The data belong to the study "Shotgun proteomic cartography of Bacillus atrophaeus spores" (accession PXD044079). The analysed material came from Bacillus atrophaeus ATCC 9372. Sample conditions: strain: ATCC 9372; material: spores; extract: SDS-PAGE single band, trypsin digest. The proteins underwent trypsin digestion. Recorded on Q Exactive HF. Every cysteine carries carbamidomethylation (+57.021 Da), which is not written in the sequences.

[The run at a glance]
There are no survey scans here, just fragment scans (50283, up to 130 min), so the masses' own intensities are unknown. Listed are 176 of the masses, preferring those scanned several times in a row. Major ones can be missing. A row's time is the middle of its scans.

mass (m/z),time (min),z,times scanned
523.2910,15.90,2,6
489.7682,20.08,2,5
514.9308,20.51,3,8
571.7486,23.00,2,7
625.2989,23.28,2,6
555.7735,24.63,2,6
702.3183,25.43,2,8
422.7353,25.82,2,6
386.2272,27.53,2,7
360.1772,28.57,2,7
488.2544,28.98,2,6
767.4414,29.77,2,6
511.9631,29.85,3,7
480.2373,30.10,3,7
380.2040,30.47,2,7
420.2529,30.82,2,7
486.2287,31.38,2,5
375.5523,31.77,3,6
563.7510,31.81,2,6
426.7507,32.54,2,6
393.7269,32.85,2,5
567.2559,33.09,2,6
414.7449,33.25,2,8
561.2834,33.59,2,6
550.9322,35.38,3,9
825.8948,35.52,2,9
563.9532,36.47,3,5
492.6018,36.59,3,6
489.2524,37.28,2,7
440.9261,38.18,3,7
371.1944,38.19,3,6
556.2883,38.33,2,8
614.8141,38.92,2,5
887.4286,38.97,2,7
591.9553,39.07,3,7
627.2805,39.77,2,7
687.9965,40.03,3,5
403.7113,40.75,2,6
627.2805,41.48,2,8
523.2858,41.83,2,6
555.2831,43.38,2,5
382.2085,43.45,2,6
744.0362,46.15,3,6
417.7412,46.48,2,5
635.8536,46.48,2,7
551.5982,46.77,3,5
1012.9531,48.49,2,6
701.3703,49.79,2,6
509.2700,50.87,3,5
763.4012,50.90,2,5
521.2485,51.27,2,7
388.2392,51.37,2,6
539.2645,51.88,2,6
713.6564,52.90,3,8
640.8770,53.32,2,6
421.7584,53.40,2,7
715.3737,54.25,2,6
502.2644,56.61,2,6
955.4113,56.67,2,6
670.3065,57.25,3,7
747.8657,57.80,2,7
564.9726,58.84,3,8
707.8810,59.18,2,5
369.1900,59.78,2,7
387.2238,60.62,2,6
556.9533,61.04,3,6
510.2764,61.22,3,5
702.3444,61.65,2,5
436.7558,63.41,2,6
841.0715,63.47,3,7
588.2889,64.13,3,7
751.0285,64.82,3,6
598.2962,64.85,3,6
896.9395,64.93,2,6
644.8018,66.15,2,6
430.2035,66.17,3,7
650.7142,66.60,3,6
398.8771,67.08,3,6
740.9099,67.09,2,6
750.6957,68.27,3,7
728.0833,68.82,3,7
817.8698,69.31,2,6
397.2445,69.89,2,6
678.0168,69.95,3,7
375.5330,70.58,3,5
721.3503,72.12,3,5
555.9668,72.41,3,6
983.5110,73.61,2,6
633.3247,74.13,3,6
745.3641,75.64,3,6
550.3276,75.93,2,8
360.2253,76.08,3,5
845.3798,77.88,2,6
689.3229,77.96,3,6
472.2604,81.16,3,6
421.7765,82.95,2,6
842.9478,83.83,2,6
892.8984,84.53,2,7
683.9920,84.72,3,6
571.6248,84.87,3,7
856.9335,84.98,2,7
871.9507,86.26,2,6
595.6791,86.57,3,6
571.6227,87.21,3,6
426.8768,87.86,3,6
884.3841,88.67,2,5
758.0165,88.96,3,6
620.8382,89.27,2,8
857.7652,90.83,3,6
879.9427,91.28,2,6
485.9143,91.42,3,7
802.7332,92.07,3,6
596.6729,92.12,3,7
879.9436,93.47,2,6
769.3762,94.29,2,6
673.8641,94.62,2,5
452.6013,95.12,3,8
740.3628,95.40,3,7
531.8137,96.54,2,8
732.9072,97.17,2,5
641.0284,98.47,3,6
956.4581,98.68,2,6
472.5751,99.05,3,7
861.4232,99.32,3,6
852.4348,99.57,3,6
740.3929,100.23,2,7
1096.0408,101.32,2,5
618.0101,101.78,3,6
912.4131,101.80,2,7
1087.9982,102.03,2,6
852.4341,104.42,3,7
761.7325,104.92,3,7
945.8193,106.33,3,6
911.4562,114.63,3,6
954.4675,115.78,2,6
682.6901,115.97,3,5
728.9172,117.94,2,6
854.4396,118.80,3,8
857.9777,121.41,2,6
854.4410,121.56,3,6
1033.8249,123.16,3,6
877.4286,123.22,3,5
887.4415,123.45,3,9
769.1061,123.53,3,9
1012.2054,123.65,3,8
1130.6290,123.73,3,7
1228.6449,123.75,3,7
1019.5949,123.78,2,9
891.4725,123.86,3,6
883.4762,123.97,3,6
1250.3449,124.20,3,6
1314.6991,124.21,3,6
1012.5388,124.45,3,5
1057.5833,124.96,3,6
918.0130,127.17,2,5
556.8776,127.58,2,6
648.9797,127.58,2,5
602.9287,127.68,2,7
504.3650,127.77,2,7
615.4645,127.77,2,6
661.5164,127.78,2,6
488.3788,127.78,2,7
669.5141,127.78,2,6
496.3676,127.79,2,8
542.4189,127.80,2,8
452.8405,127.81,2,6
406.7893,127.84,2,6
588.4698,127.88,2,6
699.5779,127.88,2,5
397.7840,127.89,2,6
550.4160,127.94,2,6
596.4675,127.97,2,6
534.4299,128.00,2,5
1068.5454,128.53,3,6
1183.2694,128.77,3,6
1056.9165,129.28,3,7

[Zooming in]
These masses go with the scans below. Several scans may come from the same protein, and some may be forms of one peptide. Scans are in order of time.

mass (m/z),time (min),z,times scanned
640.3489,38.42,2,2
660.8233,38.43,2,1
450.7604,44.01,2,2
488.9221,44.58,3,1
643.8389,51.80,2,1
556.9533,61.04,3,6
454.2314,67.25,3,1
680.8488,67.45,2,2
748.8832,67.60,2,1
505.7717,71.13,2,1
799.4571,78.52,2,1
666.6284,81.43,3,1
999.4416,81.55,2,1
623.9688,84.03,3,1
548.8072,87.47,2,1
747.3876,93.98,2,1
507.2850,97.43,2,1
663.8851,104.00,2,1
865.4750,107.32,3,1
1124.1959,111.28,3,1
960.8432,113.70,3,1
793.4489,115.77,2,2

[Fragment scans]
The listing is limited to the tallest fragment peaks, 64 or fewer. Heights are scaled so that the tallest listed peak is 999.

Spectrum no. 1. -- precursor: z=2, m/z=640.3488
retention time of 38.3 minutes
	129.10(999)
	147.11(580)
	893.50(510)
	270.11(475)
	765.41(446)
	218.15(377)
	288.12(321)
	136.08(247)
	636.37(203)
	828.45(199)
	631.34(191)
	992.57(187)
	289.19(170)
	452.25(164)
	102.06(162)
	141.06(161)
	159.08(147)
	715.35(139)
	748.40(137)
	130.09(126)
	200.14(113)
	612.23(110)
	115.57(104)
Fragment assignments: 147.11 y1; 218.15 y2; 289.19 y3; 452.25 y4; 636.37 y6; 765.41 y7; 893.50 y8; 992.57 y9; 159.08 b2; 288.12 b3; 715.35 b7; 828.45 b8; 129.10 y1-H2O; 130.09 y1-NH3; 200.14 y2-H2O; 748.40 y7-NH3; 141.06 b2-H2O; 270.11 b3-H2O; 631.34 precursor-H2O++; 102.06 Imm-E; 136.08 Imm-Y
Candidates, best first: {"GTEVKEAIYAAK": 0.99}

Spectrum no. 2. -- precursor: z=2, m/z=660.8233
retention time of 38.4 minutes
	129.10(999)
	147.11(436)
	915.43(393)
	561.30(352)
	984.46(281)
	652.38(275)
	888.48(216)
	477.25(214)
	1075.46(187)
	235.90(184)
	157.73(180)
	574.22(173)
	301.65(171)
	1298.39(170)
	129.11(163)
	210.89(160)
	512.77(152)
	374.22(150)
Fragment assignments: 147.11 y1; 477.25 y4; 915.43 b8; 1075.46 b9; 129.10 y1-H2O; 129.11 Imm-R
Candidates, best first: {"MNREEALACVK": 0.90}

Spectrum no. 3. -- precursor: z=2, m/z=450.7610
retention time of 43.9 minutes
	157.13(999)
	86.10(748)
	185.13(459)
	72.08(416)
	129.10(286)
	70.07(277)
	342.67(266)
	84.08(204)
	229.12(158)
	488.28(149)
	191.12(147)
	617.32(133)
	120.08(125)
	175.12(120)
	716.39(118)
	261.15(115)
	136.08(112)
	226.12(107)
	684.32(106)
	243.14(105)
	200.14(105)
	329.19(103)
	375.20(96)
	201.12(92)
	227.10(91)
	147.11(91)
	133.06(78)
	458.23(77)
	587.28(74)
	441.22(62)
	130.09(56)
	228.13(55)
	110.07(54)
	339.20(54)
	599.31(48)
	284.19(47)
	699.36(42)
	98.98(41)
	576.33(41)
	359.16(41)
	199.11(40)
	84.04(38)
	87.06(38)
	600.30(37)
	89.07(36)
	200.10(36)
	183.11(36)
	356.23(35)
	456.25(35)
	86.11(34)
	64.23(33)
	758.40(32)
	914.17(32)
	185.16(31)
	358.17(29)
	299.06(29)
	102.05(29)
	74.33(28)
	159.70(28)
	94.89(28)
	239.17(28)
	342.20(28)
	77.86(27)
Fragment assignments: 133.06 y1; 261.15 y2; 375.20 y3; 488.28 y4; 617.32 y5; 716.39 y6; 185.13 b2; 284.19 b3; 243.14 y2-H2O; 358.17 y3-NH3; 599.31 y5-H2O; 600.30 y5-NH3; 699.36 y6-NH3; 157.13 a2; 200.14 int(LN-CO); 201.12 int(VE-CO); 228.13 int(LN); 229.12 int(VE); 342.20 int(IVE); 356.23 int(LNK); 72.08 Imm-V; 84.04 Imm-E-H2O; 84.08 Imm-K-NH3; 86.10 Imm-L/I; 87.06 Imm-N; 102.05 Imm-E
Candidates, best first: {"AIVELNKN": 0.99}

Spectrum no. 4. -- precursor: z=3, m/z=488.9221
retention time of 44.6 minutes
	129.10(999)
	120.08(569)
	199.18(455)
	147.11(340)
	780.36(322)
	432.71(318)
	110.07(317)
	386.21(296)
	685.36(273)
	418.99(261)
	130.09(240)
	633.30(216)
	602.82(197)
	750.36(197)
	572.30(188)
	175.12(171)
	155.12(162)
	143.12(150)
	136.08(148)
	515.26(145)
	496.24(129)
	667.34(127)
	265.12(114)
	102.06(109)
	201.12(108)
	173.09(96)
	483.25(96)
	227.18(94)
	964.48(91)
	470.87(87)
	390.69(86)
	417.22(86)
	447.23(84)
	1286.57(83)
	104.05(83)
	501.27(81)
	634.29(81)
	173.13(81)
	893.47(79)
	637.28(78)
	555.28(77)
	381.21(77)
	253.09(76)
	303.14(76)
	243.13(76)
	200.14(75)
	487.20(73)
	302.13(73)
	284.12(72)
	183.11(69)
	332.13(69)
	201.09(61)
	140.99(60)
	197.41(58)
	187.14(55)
Fragment assignments: 147.11 y1; 381.21 y3; 496.24 y4; 633.30 y5; 780.36 y6; 390.69 y6++; 893.47 y7; 447.23 y7++; 964.48 y8; 200.14 b2; 501.27 b5; 572.30 b6; 129.10 y1-H2O; 130.09 y1-NH3; 201.12 y2-NH3; 183.11 b2-NH3; 555.28 b6-NH3; 483.25 precursor-NH3+++; 284.12 int(AET-H2O); 302.13 int(AET); 487.20 int(HDYA); 102.06 Imm-E; 110.07 Imm-H; 120.08 Imm-F; 136.08 Imm-Y
Candidates, best first: {"KAETAAIFHDYAK": 0.99}

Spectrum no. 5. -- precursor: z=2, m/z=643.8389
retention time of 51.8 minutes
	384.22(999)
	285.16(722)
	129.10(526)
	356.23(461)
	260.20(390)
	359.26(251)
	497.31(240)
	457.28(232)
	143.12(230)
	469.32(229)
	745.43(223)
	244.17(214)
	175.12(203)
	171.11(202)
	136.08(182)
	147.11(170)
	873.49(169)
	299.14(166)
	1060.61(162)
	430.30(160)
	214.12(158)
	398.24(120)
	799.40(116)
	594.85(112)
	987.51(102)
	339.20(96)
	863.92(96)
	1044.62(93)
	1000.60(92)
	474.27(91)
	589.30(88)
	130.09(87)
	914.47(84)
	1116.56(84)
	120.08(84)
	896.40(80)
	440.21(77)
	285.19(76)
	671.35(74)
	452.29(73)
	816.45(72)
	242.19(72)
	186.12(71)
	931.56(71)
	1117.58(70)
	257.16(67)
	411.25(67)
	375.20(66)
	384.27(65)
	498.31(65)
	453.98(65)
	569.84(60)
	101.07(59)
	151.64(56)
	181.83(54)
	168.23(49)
Fragment assignments: 175.12 y1; 375.20 y3; 474.27 y4; 745.43 y7; 816.45 y8; 873.49 y9; 987.51 y10; 1116.56 y11; 171.11 b2; 143.12 a2
Candidates, best first: {"AVENGASAIVAER": 0.99}

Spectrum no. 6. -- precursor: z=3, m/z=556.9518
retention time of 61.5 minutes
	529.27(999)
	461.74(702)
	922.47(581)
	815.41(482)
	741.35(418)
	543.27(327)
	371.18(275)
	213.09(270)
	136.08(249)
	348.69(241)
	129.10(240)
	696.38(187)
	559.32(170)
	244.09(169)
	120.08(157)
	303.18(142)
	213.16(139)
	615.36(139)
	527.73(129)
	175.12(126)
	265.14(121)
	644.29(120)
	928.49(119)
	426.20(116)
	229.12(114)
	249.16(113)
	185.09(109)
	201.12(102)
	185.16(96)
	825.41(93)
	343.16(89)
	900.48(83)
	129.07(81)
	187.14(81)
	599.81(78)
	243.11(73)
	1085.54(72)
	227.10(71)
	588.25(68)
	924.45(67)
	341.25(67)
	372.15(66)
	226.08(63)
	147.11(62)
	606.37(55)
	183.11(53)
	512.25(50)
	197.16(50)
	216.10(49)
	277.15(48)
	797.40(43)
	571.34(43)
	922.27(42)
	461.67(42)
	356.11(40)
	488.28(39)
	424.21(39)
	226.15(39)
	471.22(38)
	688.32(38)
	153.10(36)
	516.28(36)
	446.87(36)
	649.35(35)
Fragment assignments: 175.12 y1; 488.28 y4; 559.32 y5; 696.38 y6; 348.69 y6++; 922.47 y8; 461.74 y8++; 1085.54 y9; 543.27 y9++; 599.81 y10++; 649.35 y11++; 129.07 b2; 243.11 b3; 372.15 b4; 471.22 b5; 797.40 y14-H2O++; 226.08 b3-NH3; 343.16 int(NEV); 136.08 Imm-Y
Candidates, best first: {"GANEVLYPEHAEALR": 0.99}
Likely interfering peptide: KVLTEEDLPDPEQR [z=3] - 303.18 y2; 341.25 b3; 529.27 y4; 571.34 b5; 644.29 y5; 741.35 y6; 815.41 b7; 928.49 b8

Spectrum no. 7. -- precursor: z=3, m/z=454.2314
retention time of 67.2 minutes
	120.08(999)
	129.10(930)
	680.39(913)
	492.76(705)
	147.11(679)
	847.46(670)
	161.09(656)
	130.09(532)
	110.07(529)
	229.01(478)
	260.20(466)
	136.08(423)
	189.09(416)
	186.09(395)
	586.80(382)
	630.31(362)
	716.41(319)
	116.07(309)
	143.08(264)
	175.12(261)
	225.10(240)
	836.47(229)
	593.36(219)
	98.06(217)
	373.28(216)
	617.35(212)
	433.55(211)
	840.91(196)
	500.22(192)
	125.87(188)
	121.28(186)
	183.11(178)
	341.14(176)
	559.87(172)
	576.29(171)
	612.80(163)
Fragment assignments: 147.11 y1; 260.20 y2; 373.28 y3; 617.35 y5; 716.41 y6; 847.46 y7; 492.76 y8++; 586.80 y10++; 630.31 y11++; 189.09 b2; 129.10 y1-H2O; 130.09 y1-NH3; 161.09 a2; 225.10 int(SH); 110.07 Imm-H
Candidates, best first: {"TSTSHMVDEILK": 0.99}

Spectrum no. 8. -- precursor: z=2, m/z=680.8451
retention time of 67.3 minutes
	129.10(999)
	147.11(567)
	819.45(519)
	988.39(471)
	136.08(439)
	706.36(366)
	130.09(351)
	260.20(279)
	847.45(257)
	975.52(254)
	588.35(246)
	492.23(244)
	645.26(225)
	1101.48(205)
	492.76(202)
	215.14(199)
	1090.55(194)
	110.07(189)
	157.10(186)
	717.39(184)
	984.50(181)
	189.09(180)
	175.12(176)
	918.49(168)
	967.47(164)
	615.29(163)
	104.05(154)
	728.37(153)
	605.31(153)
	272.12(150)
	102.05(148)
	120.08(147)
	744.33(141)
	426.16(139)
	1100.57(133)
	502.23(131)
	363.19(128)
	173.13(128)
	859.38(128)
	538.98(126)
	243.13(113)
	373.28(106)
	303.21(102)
Same neutral mass as scan 7, in a different charge state and at about the same time. Recurring here: that scan's b2, y1, y2, y3, y7 and y8++.
Fragment assignments: 147.11 y1; 260.20 y2; 373.28 y3; 847.45 y7; 984.50 y8; 492.76 y8++; 189.09 b2; 645.26 b6; 744.33 b7; 988.39 b9; 1101.48 b10; 129.10 y1-H2O; 130.09 y1-NH3; 967.47 y8-NH3; 272.12 b3-H2O; 102.05 Imm-E; 104.05 Imm-M; 110.07 Imm-H
Candidates, best first: {"TSTSHMVDEILK": 0.99}

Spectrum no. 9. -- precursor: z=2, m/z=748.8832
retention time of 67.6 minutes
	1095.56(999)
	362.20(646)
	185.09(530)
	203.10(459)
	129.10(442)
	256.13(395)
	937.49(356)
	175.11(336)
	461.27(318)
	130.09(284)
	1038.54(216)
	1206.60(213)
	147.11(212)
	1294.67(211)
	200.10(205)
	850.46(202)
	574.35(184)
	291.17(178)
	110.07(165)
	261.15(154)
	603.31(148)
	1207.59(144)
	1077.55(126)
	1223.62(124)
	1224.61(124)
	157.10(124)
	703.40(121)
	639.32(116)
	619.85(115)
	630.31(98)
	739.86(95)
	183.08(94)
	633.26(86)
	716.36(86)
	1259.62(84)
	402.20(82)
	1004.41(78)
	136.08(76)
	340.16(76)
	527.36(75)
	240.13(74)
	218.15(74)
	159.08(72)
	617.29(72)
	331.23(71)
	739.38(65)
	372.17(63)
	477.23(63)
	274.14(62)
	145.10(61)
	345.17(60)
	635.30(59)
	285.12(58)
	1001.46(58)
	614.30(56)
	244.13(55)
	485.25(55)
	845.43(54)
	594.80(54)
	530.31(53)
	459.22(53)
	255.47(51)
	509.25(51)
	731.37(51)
Fragment assignments: 147.11 y1; 261.15 y2; 362.20 y3; 461.27 y4; 574.35 y5; 703.40 y6; 850.46 y7; 937.49 y8; 1038.54 y9; 1095.56 y10; 1223.62 y11; 1294.67 y12; 203.10 b2; 274.14 b3; 402.20 b4; 459.22 b5; 129.10 y1-H2O; 130.09 y1-NH3; 244.13 y2-NH3; 345.17 y3-NH3; 1077.55 y10-H2O; 1206.60 y11-NH3; 603.31 y11-H2O++; 639.32 y12-NH3++; 185.09 b2-H2O; 256.13 b3-H2O; 175.11 a2; 159.08 int(GT); 200.10 int(AQ); 477.23 int(SFEL)
Candidates, best first: {"TTAQGTSFELVTNK": 0.99}

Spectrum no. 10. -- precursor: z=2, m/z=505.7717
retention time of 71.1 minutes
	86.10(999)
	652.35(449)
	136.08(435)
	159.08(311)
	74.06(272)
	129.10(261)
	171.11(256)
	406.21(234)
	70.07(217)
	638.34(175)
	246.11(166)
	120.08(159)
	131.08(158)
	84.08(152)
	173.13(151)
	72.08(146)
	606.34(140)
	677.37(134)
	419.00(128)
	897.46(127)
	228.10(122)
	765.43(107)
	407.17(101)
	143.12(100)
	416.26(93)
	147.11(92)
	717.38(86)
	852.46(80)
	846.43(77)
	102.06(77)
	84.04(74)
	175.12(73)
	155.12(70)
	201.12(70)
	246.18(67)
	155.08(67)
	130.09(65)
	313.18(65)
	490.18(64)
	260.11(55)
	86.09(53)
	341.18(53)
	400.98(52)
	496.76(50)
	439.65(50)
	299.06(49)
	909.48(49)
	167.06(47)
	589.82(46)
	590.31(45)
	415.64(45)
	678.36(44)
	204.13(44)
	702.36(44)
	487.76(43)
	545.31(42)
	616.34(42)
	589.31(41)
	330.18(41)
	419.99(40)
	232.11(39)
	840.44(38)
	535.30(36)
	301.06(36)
Fragment assignments: 147.11 y1; 246.18 y2; 406.21 y3; 652.35 y5; 765.43 y6; 852.46 y7; 909.48 y8; 159.08 b2; 246.11 b3; 129.10 y1-H2O; 130.09 y1-NH3; 228.10 b3-H2O; 341.18 b4-H2O; 74.06 a1; 131.08 a2; 496.76 precursor-H2O++; 173.13 int(SL-CO); 201.12 int(SL); 232.11 int(VC-CO); 260.11 int(VC); 407.17 int(FVC); 72.08 Imm-V; 84.08 Imm-K-NH3; 86.10 Imm-L/I; 120.08 Imm-F
Candidates, best first: {"TGSLFVCVK": 0.99}
Likely interfering peptide: LGAPGFKETAEALGR [z=3] - 171.11 b2; 175.12 y1; 416.26 y4; 545.31 y5; 616.34 y6; 717.38 y7; 846.43 y8

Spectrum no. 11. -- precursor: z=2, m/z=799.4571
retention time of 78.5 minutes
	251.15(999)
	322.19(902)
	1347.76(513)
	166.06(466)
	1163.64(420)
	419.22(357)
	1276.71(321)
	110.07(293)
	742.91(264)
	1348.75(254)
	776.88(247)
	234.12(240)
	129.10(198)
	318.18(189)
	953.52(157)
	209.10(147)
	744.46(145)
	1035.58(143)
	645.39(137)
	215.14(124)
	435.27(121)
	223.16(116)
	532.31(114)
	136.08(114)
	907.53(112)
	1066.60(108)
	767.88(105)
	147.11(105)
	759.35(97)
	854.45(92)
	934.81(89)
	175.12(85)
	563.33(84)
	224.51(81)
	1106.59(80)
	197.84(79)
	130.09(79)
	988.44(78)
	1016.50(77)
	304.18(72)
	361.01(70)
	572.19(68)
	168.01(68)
Fragment assignments: 147.11 y1; 318.18 y4; 419.22 y5; 532.31 y6; 645.39 y7; 744.46 y8; 907.53 y9; 1035.58 y10; 1163.64 y12; 1276.71 y13; 1347.76 y14; 742.91 y15++; 251.15 b2; 322.19 b3; 435.27 b4; 563.33 b6; 854.45 b8; 953.52 b9; 1066.60 b10; 129.10 y1-H2O; 130.09 y1-NH3; 304.18 b3-H2O; 223.16 a2; 209.10 int(HA); 215.14 int(IT); 110.07 Imm-H; 136.08 Imm-Y
Candidates, best first: {"IHALGAQYVLITGGGK": 0.99}

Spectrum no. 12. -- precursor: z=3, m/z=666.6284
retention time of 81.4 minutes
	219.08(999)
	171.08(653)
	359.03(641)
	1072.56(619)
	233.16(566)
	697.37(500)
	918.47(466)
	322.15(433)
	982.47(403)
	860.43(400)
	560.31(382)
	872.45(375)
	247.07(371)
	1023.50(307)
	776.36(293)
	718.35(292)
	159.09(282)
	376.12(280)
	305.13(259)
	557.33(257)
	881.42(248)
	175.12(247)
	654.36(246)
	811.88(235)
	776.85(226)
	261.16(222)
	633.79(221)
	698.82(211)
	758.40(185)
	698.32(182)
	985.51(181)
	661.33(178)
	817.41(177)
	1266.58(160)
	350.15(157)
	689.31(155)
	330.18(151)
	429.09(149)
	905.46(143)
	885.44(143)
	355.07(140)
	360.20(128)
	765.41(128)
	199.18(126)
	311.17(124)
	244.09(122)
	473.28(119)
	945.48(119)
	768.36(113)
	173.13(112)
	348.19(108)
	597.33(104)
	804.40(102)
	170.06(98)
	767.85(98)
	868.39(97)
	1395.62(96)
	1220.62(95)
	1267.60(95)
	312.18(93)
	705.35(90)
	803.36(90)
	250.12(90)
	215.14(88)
Fragment assignments: 175.12 y1; 360.20 y3; 473.28 y4; 560.31 y5; 697.37 y6; 860.43 y7; 1023.50 y8; 1266.58 y10; 633.79 y10++; 1395.62 y11; 698.32 y11++; 776.36 y13++; 811.88 y14++; 247.07 b2; 376.12 b3; 689.31 y11-H2O++; 767.85 y13-NH3++; 803.36 y14-NH3++; 219.08 a2; 698.82 y11++ isotope
Candidates, best first: {"DMEAGVENEYYHSIANR": 0.99}
Likely interfering peptide: IFSLNSNPELAK [z=2] - 261.16 b2; 348.19 b3; 557.33 y5; 758.40 y7; 872.45 y8; 1072.56 y10

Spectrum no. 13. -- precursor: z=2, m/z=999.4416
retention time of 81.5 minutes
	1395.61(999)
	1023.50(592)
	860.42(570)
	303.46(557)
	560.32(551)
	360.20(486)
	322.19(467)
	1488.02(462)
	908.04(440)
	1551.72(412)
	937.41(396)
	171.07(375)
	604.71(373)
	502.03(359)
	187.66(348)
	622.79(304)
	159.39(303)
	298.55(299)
The same neutral mass as scan 12, in a different charge state and at about the same time. Shared peaks include that scan's y3, y5, y7, y8 and y11.
Fragment assignments: 360.20 y3; 560.32 y5; 860.42 y7; 1023.50 y8; 1395.61 y11; 1551.72 y13
Candidates, best first: {"DMEAGVENEYYHSIANR": 0.90}

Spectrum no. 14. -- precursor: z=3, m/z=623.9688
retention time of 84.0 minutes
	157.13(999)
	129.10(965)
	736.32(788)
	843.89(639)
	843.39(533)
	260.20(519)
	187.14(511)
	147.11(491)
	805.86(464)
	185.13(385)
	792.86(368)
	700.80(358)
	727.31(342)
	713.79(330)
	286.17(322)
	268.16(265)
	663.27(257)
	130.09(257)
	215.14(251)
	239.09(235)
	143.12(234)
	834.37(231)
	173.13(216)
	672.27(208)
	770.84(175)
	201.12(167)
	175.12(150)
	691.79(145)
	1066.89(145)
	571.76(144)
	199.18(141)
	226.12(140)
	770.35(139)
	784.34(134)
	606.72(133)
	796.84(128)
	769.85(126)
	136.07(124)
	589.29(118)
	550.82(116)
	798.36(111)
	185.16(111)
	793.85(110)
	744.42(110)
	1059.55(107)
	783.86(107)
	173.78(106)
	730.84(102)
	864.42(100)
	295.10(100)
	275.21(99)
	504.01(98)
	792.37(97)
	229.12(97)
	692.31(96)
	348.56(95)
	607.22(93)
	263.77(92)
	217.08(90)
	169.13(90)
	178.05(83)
Fragment assignments: 147.11 y1; 260.20 y2; 744.42 y7; 700.80 y15++; 736.32 y16++; 792.86 y17++; 843.39 y18++; 185.13 b2; 286.17 b3; 129.10 y1-H2O; 130.09 y1-NH3; 691.79 y15-H2O++; 727.31 y16-H2O++; 783.86 y17-H2O++; 784.34 y17-NH3++; 834.37 y18-H2O++; 268.16 b3-H2O; 157.13 a2; 187.14 int(LT-CO); 201.12 int(DL-CO); 215.14 int(LT); 229.12 int(DL); 843.89 y18++ isotope
Candidates, best first: {"ALTIAGSDSSGGAGIQADLK and a potassium ion in place of a proton (+37.956 Da), position not fixed by the fragments": 0.40}

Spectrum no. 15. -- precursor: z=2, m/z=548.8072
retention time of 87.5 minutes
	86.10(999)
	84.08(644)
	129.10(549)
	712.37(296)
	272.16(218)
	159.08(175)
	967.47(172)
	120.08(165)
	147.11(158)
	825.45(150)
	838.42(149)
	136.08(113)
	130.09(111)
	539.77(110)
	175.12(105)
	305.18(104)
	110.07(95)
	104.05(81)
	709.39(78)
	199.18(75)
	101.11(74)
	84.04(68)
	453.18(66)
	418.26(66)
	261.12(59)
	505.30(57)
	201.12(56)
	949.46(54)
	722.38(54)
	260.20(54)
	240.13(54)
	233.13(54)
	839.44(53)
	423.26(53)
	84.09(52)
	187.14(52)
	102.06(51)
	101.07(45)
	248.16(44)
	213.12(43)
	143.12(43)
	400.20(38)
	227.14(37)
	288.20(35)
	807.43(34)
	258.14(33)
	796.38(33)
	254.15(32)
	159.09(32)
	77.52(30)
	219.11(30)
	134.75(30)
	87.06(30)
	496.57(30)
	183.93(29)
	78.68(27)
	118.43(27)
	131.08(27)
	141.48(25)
Fragment assignments: 147.11 y1; 260.20 y2; 423.26 y3; 712.37 y6; 825.45 y7; 159.08 b2; 272.16 b3; 129.10 y1-H2O; 130.09 y1-NH3; 254.15 b3-H2O; 131.08 a2; 453.18 int(GTMY); 84.08 Imm-K-NH3; 86.10 Imm-L/I; 101.11 Imm-K; 104.05 Imm-M; 136.08 Imm-Y
Candidates, best first: {"TGLIGTMYIK": 0.99}

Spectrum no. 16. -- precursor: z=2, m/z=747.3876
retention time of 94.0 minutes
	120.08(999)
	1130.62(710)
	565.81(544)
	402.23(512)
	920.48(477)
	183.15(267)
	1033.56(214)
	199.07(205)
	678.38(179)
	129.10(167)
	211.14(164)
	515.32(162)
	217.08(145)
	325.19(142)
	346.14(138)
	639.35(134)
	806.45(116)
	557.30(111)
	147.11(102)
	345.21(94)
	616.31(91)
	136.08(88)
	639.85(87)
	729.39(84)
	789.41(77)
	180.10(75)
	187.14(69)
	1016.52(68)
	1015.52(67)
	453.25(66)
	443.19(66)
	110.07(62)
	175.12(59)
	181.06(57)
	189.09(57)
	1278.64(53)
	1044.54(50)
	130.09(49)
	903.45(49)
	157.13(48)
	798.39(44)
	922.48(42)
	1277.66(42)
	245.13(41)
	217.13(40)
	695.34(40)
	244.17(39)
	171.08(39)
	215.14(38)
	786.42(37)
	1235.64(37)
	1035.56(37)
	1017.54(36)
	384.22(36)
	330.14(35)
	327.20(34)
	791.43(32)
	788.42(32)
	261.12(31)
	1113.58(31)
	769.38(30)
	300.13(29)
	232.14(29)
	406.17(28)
Fragment assignments: 147.11 y1; 345.21 y3; 402.23 y4; 515.32 y5; 678.38 y6; 806.45 y7; 920.48 y8; 1033.56 y9; 1130.62 y10; 565.81 y10++; 217.08 b2; 129.10 y1-H2O; 130.09 y1-NH3; 327.20 y3-H2O; 384.22 y4-H2O; 788.42 y7-H2O; 789.41 y7-NH3; 903.45 y8-NH3; 1113.58 y10-NH3; 557.30 y10-NH3++; 199.07 b2-H2O; 346.14 b3-H2O; 443.19 b4-H2O; 189.09 a2; 183.15 int(PL-CO); 211.14 int(PL); 217.13 int(FP-CO); 245.13 int(FP); 325.19 int(PLN); 406.17 int(NQY); 453.25 int(PLNQ); 616.31 int(PLNQY); 120.08 Imm-F; 136.08 Imm-Y
Candidates, best first: {"ESFPLNQYIGPTK": 0.99}

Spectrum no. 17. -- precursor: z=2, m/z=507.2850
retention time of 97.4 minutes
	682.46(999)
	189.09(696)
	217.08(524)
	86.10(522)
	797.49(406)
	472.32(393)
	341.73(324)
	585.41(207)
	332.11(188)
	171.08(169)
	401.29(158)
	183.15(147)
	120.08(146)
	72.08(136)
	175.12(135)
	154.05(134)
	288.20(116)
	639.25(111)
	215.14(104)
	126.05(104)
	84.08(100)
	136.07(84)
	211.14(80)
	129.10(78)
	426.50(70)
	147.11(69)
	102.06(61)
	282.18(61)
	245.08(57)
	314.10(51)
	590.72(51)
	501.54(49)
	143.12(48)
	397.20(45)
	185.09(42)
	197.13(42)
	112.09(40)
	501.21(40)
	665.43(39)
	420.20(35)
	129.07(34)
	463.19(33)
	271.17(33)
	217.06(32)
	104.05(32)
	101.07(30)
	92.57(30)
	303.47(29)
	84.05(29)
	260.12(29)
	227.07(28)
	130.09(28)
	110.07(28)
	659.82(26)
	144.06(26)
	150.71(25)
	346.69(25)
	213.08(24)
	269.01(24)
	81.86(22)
Fragment assignments: 175.12 y1; 288.20 y2; 401.29 y3; 472.32 y4; 585.41 y5; 682.46 y6; 341.73 y6++; 797.49 y7; 217.08 b2; 332.11 b3; 271.17 y2-NH3; 665.43 y6-NH3; 314.10 b3-H2O; 189.09 a2; 183.15 int(PL-CO); 185.09 int(DP-CO); 211.14 int(PL); 213.08 int(DP); 227.07 int(ED-H2O); 245.08 int(ED); 282.18 int(PLA); 84.05 Imm-E-H2O; 86.10 Imm-L/I; 102.06 Imm-E; 112.09 Imm-R-NH3
Candidates, best first: {"SEDPLAILR": 0.99}

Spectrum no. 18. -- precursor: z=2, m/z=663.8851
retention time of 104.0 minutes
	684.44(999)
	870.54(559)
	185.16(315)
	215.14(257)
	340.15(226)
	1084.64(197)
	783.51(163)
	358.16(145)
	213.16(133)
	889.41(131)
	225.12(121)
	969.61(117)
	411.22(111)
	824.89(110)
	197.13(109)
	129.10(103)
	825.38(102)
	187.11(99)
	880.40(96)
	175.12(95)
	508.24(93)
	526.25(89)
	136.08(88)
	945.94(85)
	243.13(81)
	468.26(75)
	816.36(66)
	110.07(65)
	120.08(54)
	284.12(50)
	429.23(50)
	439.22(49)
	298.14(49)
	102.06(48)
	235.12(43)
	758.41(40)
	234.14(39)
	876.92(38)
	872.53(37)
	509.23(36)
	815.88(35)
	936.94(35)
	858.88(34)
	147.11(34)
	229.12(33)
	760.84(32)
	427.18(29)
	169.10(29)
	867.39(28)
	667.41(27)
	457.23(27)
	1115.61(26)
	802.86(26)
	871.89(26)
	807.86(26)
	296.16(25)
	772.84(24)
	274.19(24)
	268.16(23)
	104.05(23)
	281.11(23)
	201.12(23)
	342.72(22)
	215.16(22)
Fragment assignments: 175.12 y1; 274.19 y2; 684.44 y6; 342.72 y6++; 783.51 y7; 870.54 y8; 969.61 y9; 1084.64 y10; 243.13 b2; 358.16 b3; 457.23 b4; 667.41 y6-NH3; 225.12 b2-H2O; 340.15 b3-H2O; 439.22 b4-H2O; 526.25 b5-H2O; 102.06 a1; 215.14 a2; 429.23 a4; 169.10 int(VS-H2O); 185.16 int(IV-CO); 187.11 int(VS); 197.13 int(VP); 201.12 int(VT); 213.16 int(IV); 229.12 int(LD)
Candidates, best first: {"ELDVSVPVTIVR": 0.99}

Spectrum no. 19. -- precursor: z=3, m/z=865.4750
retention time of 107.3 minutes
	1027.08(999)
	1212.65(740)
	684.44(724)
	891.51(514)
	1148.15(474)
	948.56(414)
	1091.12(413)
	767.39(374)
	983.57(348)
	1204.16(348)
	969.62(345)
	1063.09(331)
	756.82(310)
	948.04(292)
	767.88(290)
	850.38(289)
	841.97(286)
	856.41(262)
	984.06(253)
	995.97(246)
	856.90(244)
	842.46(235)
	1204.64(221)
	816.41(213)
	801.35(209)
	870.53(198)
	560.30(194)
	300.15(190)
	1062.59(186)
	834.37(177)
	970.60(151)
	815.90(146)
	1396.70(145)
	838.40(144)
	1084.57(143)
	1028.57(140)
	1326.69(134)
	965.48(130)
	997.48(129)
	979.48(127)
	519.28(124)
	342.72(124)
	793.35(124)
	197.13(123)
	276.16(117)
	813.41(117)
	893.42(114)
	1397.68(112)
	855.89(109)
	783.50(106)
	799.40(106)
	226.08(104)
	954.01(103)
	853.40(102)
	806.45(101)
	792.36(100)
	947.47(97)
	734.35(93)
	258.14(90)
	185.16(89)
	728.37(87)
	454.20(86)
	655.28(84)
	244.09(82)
Relative to scan 18, this peptide measures about 1267.65 Da heavier. The peaks in common include that scan's y6, y6++, y7, y8 and y9.
Fragment assignments: 684.44 y6; 342.72 y6++; 783.50 y7; 870.53 y8; 969.62 y9; 806.45 y14++; 841.97 y15++; 891.51 y16++; 948.04 y17++; 983.57 y18++; 1027.08 y19++; 1062.59 y20++; 1091.12 y21++; 1148.15 y22++; 1212.65 y23++; 300.15 b3; 813.41 b9; 1397.68 b14; 1204.16 y23-NH3++; 454.20 b5-NH3; 947.47 b19-NH3++; 197.13 int(VP); 226.08 int(EN-H2O); 244.09 int(EN); 1063.09 y20++ isotope
Candidates, best first: {"AVENGASAIVAERELDVSVPVTIVR": 0.99}

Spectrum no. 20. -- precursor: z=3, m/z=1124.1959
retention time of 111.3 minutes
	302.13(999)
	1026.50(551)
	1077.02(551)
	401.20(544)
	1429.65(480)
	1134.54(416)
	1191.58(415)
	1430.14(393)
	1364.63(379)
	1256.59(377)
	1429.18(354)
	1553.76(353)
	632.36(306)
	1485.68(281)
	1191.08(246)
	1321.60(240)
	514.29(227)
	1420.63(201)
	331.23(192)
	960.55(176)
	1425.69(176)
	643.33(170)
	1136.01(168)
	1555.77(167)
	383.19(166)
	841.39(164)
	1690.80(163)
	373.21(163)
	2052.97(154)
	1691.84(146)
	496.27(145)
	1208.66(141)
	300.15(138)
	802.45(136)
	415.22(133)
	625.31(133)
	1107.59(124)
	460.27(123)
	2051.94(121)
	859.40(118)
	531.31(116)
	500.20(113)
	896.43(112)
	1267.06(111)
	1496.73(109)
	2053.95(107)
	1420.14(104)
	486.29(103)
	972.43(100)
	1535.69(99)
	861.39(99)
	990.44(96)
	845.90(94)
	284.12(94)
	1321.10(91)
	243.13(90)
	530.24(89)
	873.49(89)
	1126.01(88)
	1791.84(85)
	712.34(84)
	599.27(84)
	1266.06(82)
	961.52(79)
Fragment assignments: 331.23 y3; 460.27 y4; 531.31 y5; 632.36 y6; 802.45 y8; 873.49 y9; 960.55 y10; 1107.59 y11; 1208.66 y12; 1425.69 y14; 1496.73 y15; 1553.76 y16; 1690.80 y17; 845.90 y17++; 1791.84 y18; 896.43 y18++; 1026.50 y20++; 1077.02 y21++; 1134.54 y22++; 1191.08 y23++; 1256.59 y24++; 1321.10 y25++; 1364.63 y26++; 1429.18 y27++; 1485.68 y28++; 302.13 b3; 401.20 b4; 514.29 b5; 643.33 b6; 859.40 b8; 990.44 b9; 1420.63 b27++; 1126.01 y22-NH3++; 1420.14 y27-H2O++; 284.12 b3-H2O; 383.19 b4-H2O; 496.27 b5-H2O; 625.31 b6-H2O; 712.34 b7-H2O; 841.39 b8-H2O; 972.43 b9-H2O; 373.21 a4; 486.29 a5; 243.13 int(LE); 300.15 int(AEV); 415.22 int(TAEL); 1191.58 y23++ isotope; 1321.60 y25++ isotope
Candidates, best first: {"TAEVLESEMIDTPYTHGAGCTFSAAVTAELAK": 0.99}

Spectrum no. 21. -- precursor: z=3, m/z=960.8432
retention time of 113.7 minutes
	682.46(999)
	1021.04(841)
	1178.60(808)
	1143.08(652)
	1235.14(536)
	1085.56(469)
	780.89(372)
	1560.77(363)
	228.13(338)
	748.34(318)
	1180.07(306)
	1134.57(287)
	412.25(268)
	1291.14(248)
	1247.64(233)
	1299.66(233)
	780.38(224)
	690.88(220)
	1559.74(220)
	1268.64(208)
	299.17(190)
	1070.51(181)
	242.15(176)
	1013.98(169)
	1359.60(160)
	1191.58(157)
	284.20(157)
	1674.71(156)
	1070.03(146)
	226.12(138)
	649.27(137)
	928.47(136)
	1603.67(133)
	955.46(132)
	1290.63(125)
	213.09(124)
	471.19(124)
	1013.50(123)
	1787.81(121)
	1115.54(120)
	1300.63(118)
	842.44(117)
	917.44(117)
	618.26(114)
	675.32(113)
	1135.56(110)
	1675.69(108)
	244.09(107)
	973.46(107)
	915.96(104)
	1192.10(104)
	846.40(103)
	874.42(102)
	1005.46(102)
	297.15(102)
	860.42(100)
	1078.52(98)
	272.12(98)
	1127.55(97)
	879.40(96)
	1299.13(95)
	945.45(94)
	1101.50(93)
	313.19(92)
Fragment assignments: 682.46 y6; 690.88 y12++; 842.44 y15++; 915.96 y16++; 1021.04 y18++; 1085.56 y19++; 1143.08 y20++; 1178.60 y21++; 1235.14 y22++; 284.20 b3; 412.25 b4; 1134.57 y20-NH3++; 1290.63 y23-NH3++; 213.09 int(DP); 228.13 int(VQ); 242.15 int(QL); 299.17 int(AVQ); 313.19 int(QLA); 1291.14 y23-NH3++ isotope
Candidates, best first: {"IAVQLADEPIFTSDNPRSEDPLAILR": 0.90}

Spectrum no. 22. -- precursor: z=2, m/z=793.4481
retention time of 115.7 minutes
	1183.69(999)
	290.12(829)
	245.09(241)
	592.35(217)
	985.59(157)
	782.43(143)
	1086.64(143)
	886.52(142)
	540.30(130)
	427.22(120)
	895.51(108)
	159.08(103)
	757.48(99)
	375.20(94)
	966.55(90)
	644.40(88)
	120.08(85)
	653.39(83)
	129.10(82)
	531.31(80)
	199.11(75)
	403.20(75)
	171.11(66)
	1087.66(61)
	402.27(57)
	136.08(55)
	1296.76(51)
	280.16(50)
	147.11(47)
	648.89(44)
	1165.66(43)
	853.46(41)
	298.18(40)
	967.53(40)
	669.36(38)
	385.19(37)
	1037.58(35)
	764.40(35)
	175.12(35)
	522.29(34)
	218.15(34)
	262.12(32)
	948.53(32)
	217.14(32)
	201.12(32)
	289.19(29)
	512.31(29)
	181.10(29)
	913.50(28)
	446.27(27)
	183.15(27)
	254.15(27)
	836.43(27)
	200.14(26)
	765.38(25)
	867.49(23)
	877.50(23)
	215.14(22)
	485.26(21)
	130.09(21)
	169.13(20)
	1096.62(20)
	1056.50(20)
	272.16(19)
Fragment assignments: 147.11 y1; 218.15 y2; 289.19 y3; 402.27 y4; 531.31 y5; 644.40 y6; 757.48 y7; 886.52 y8; 985.59 y9; 1086.64 y10; 1183.69 y11; 592.35 y11++; 648.89 y12++; 159.08 b2; 290.12 b3; 403.20 b4; 129.10 y1-H2O; 130.09 y1-NH3; 200.14 y2-H2O; 201.12 y2-NH3; 272.16 y3-NH3; 385.19 b4-H2O; 262.12 a3; 375.20 a4; 171.11 int(PT-CO); 181.10 int(PT-H2O); 199.11 int(PT); 280.16 int(PTV-H2O); 298.18 int(PTV); 427.22 int(PTVE); 485.26 int(EIIE); 540.30 int(PTVEI); 653.39 int(PTVEII)
Candidates, best first: {"TGMLPTVEIIELAAK": 0.99}

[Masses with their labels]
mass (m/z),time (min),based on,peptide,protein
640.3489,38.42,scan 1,GTEVKEAIYAAK,pyridoxal kinase (A0ABM5M2L7)
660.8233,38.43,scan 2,MNREEALACVK,bis(5'-nucleosyl)-tetraphosphatase (symmetrical) (A0ABM5LZ88)
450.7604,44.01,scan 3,AIVELNKN,murE
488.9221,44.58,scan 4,KAETAAIFHDYAK,bis(5'-nucleosyl)-tetraphosphatase (symmetrical) (A0ABM5LZ88)
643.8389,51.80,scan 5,AVENGASAIVAER,murE
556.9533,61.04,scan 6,GANEVLYPEHAEALR,pyridoxal kinase (A0ABM5M2L7)
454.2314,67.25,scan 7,TSTSHMVDEILK,murE
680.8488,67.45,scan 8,TSTSHMVDEILK,murE
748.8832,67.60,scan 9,TTAQGTSFELVTNK,murE
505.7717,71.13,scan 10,TGSLFVCVK,murE
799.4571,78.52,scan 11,IHALGAQYVLITGGGK,pyridoxal kinase (A0ABM5M2L7)
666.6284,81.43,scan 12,DMEAGVENEYYHSIANR,murE
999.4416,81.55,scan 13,DMEAGVENEYYHSIANR,murE
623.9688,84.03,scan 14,ALTIAGSDSSGGAGIQADLK + a potassium ion in place of a proton (+37.956 Da) (site open) (only a guess),"pyridoxal kinase (A0ABM5M2L7), if the peptide is right"
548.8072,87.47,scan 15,TGLIGTMYIK,murE
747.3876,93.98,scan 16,ESFPLNQYIGPTK,pyridoxal kinase (A0ABM5M2L7)
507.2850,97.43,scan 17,SEDPLAILR,murE
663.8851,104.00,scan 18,ELDVSVPVTIVR,murE
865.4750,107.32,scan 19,AVENGASAIVAERELDVSVPVTIVR,murE
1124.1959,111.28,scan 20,TAEVLESEMIDTPYTHGAGCTFSAAVTAELAK,pyridoxal kinase (A0ABM5M2L7)
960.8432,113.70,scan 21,IAVQLADEPIFTSDNPRSEDPLAILR,murE
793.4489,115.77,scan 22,TGMLPTVEIIELAAK,pyridoxal kinase (A0ABM5M2L7)

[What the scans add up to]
- Scans 1, 6, 11, 16, 20 and 22: 6 peptides of pyridoxal kinase (BATR1942_16900, A0ABM5M2L7). These scans cover residues 80-94, 114-128, 167-182, 197-240 and 249-261 of its 270 residues. Scan 14 may belong here too.
- Scans 2 and 4: 2 peptides of bis(5'-nucleosyl)-tetraphosphatase (symmetrical) (BATR1942_11135, A0ABM5LZ88). These scans cover residues 1-11 and 42-54 of its 186 residues.
- Scans 3, 5, 7, 8, 9, 10, 12, 13, 15, 17, 18, 19 and 21: 11 peptides of UDP-N-acetylmuramoyl-L-alanyl-D-glutamate--2,6-diaminopimelate ligase (murE, A0ABN3Z842). These scans cover residues 36-44, 57-81, 114-125, 131-140, 275-288, 395-437 and 483-490 of its 490 residues.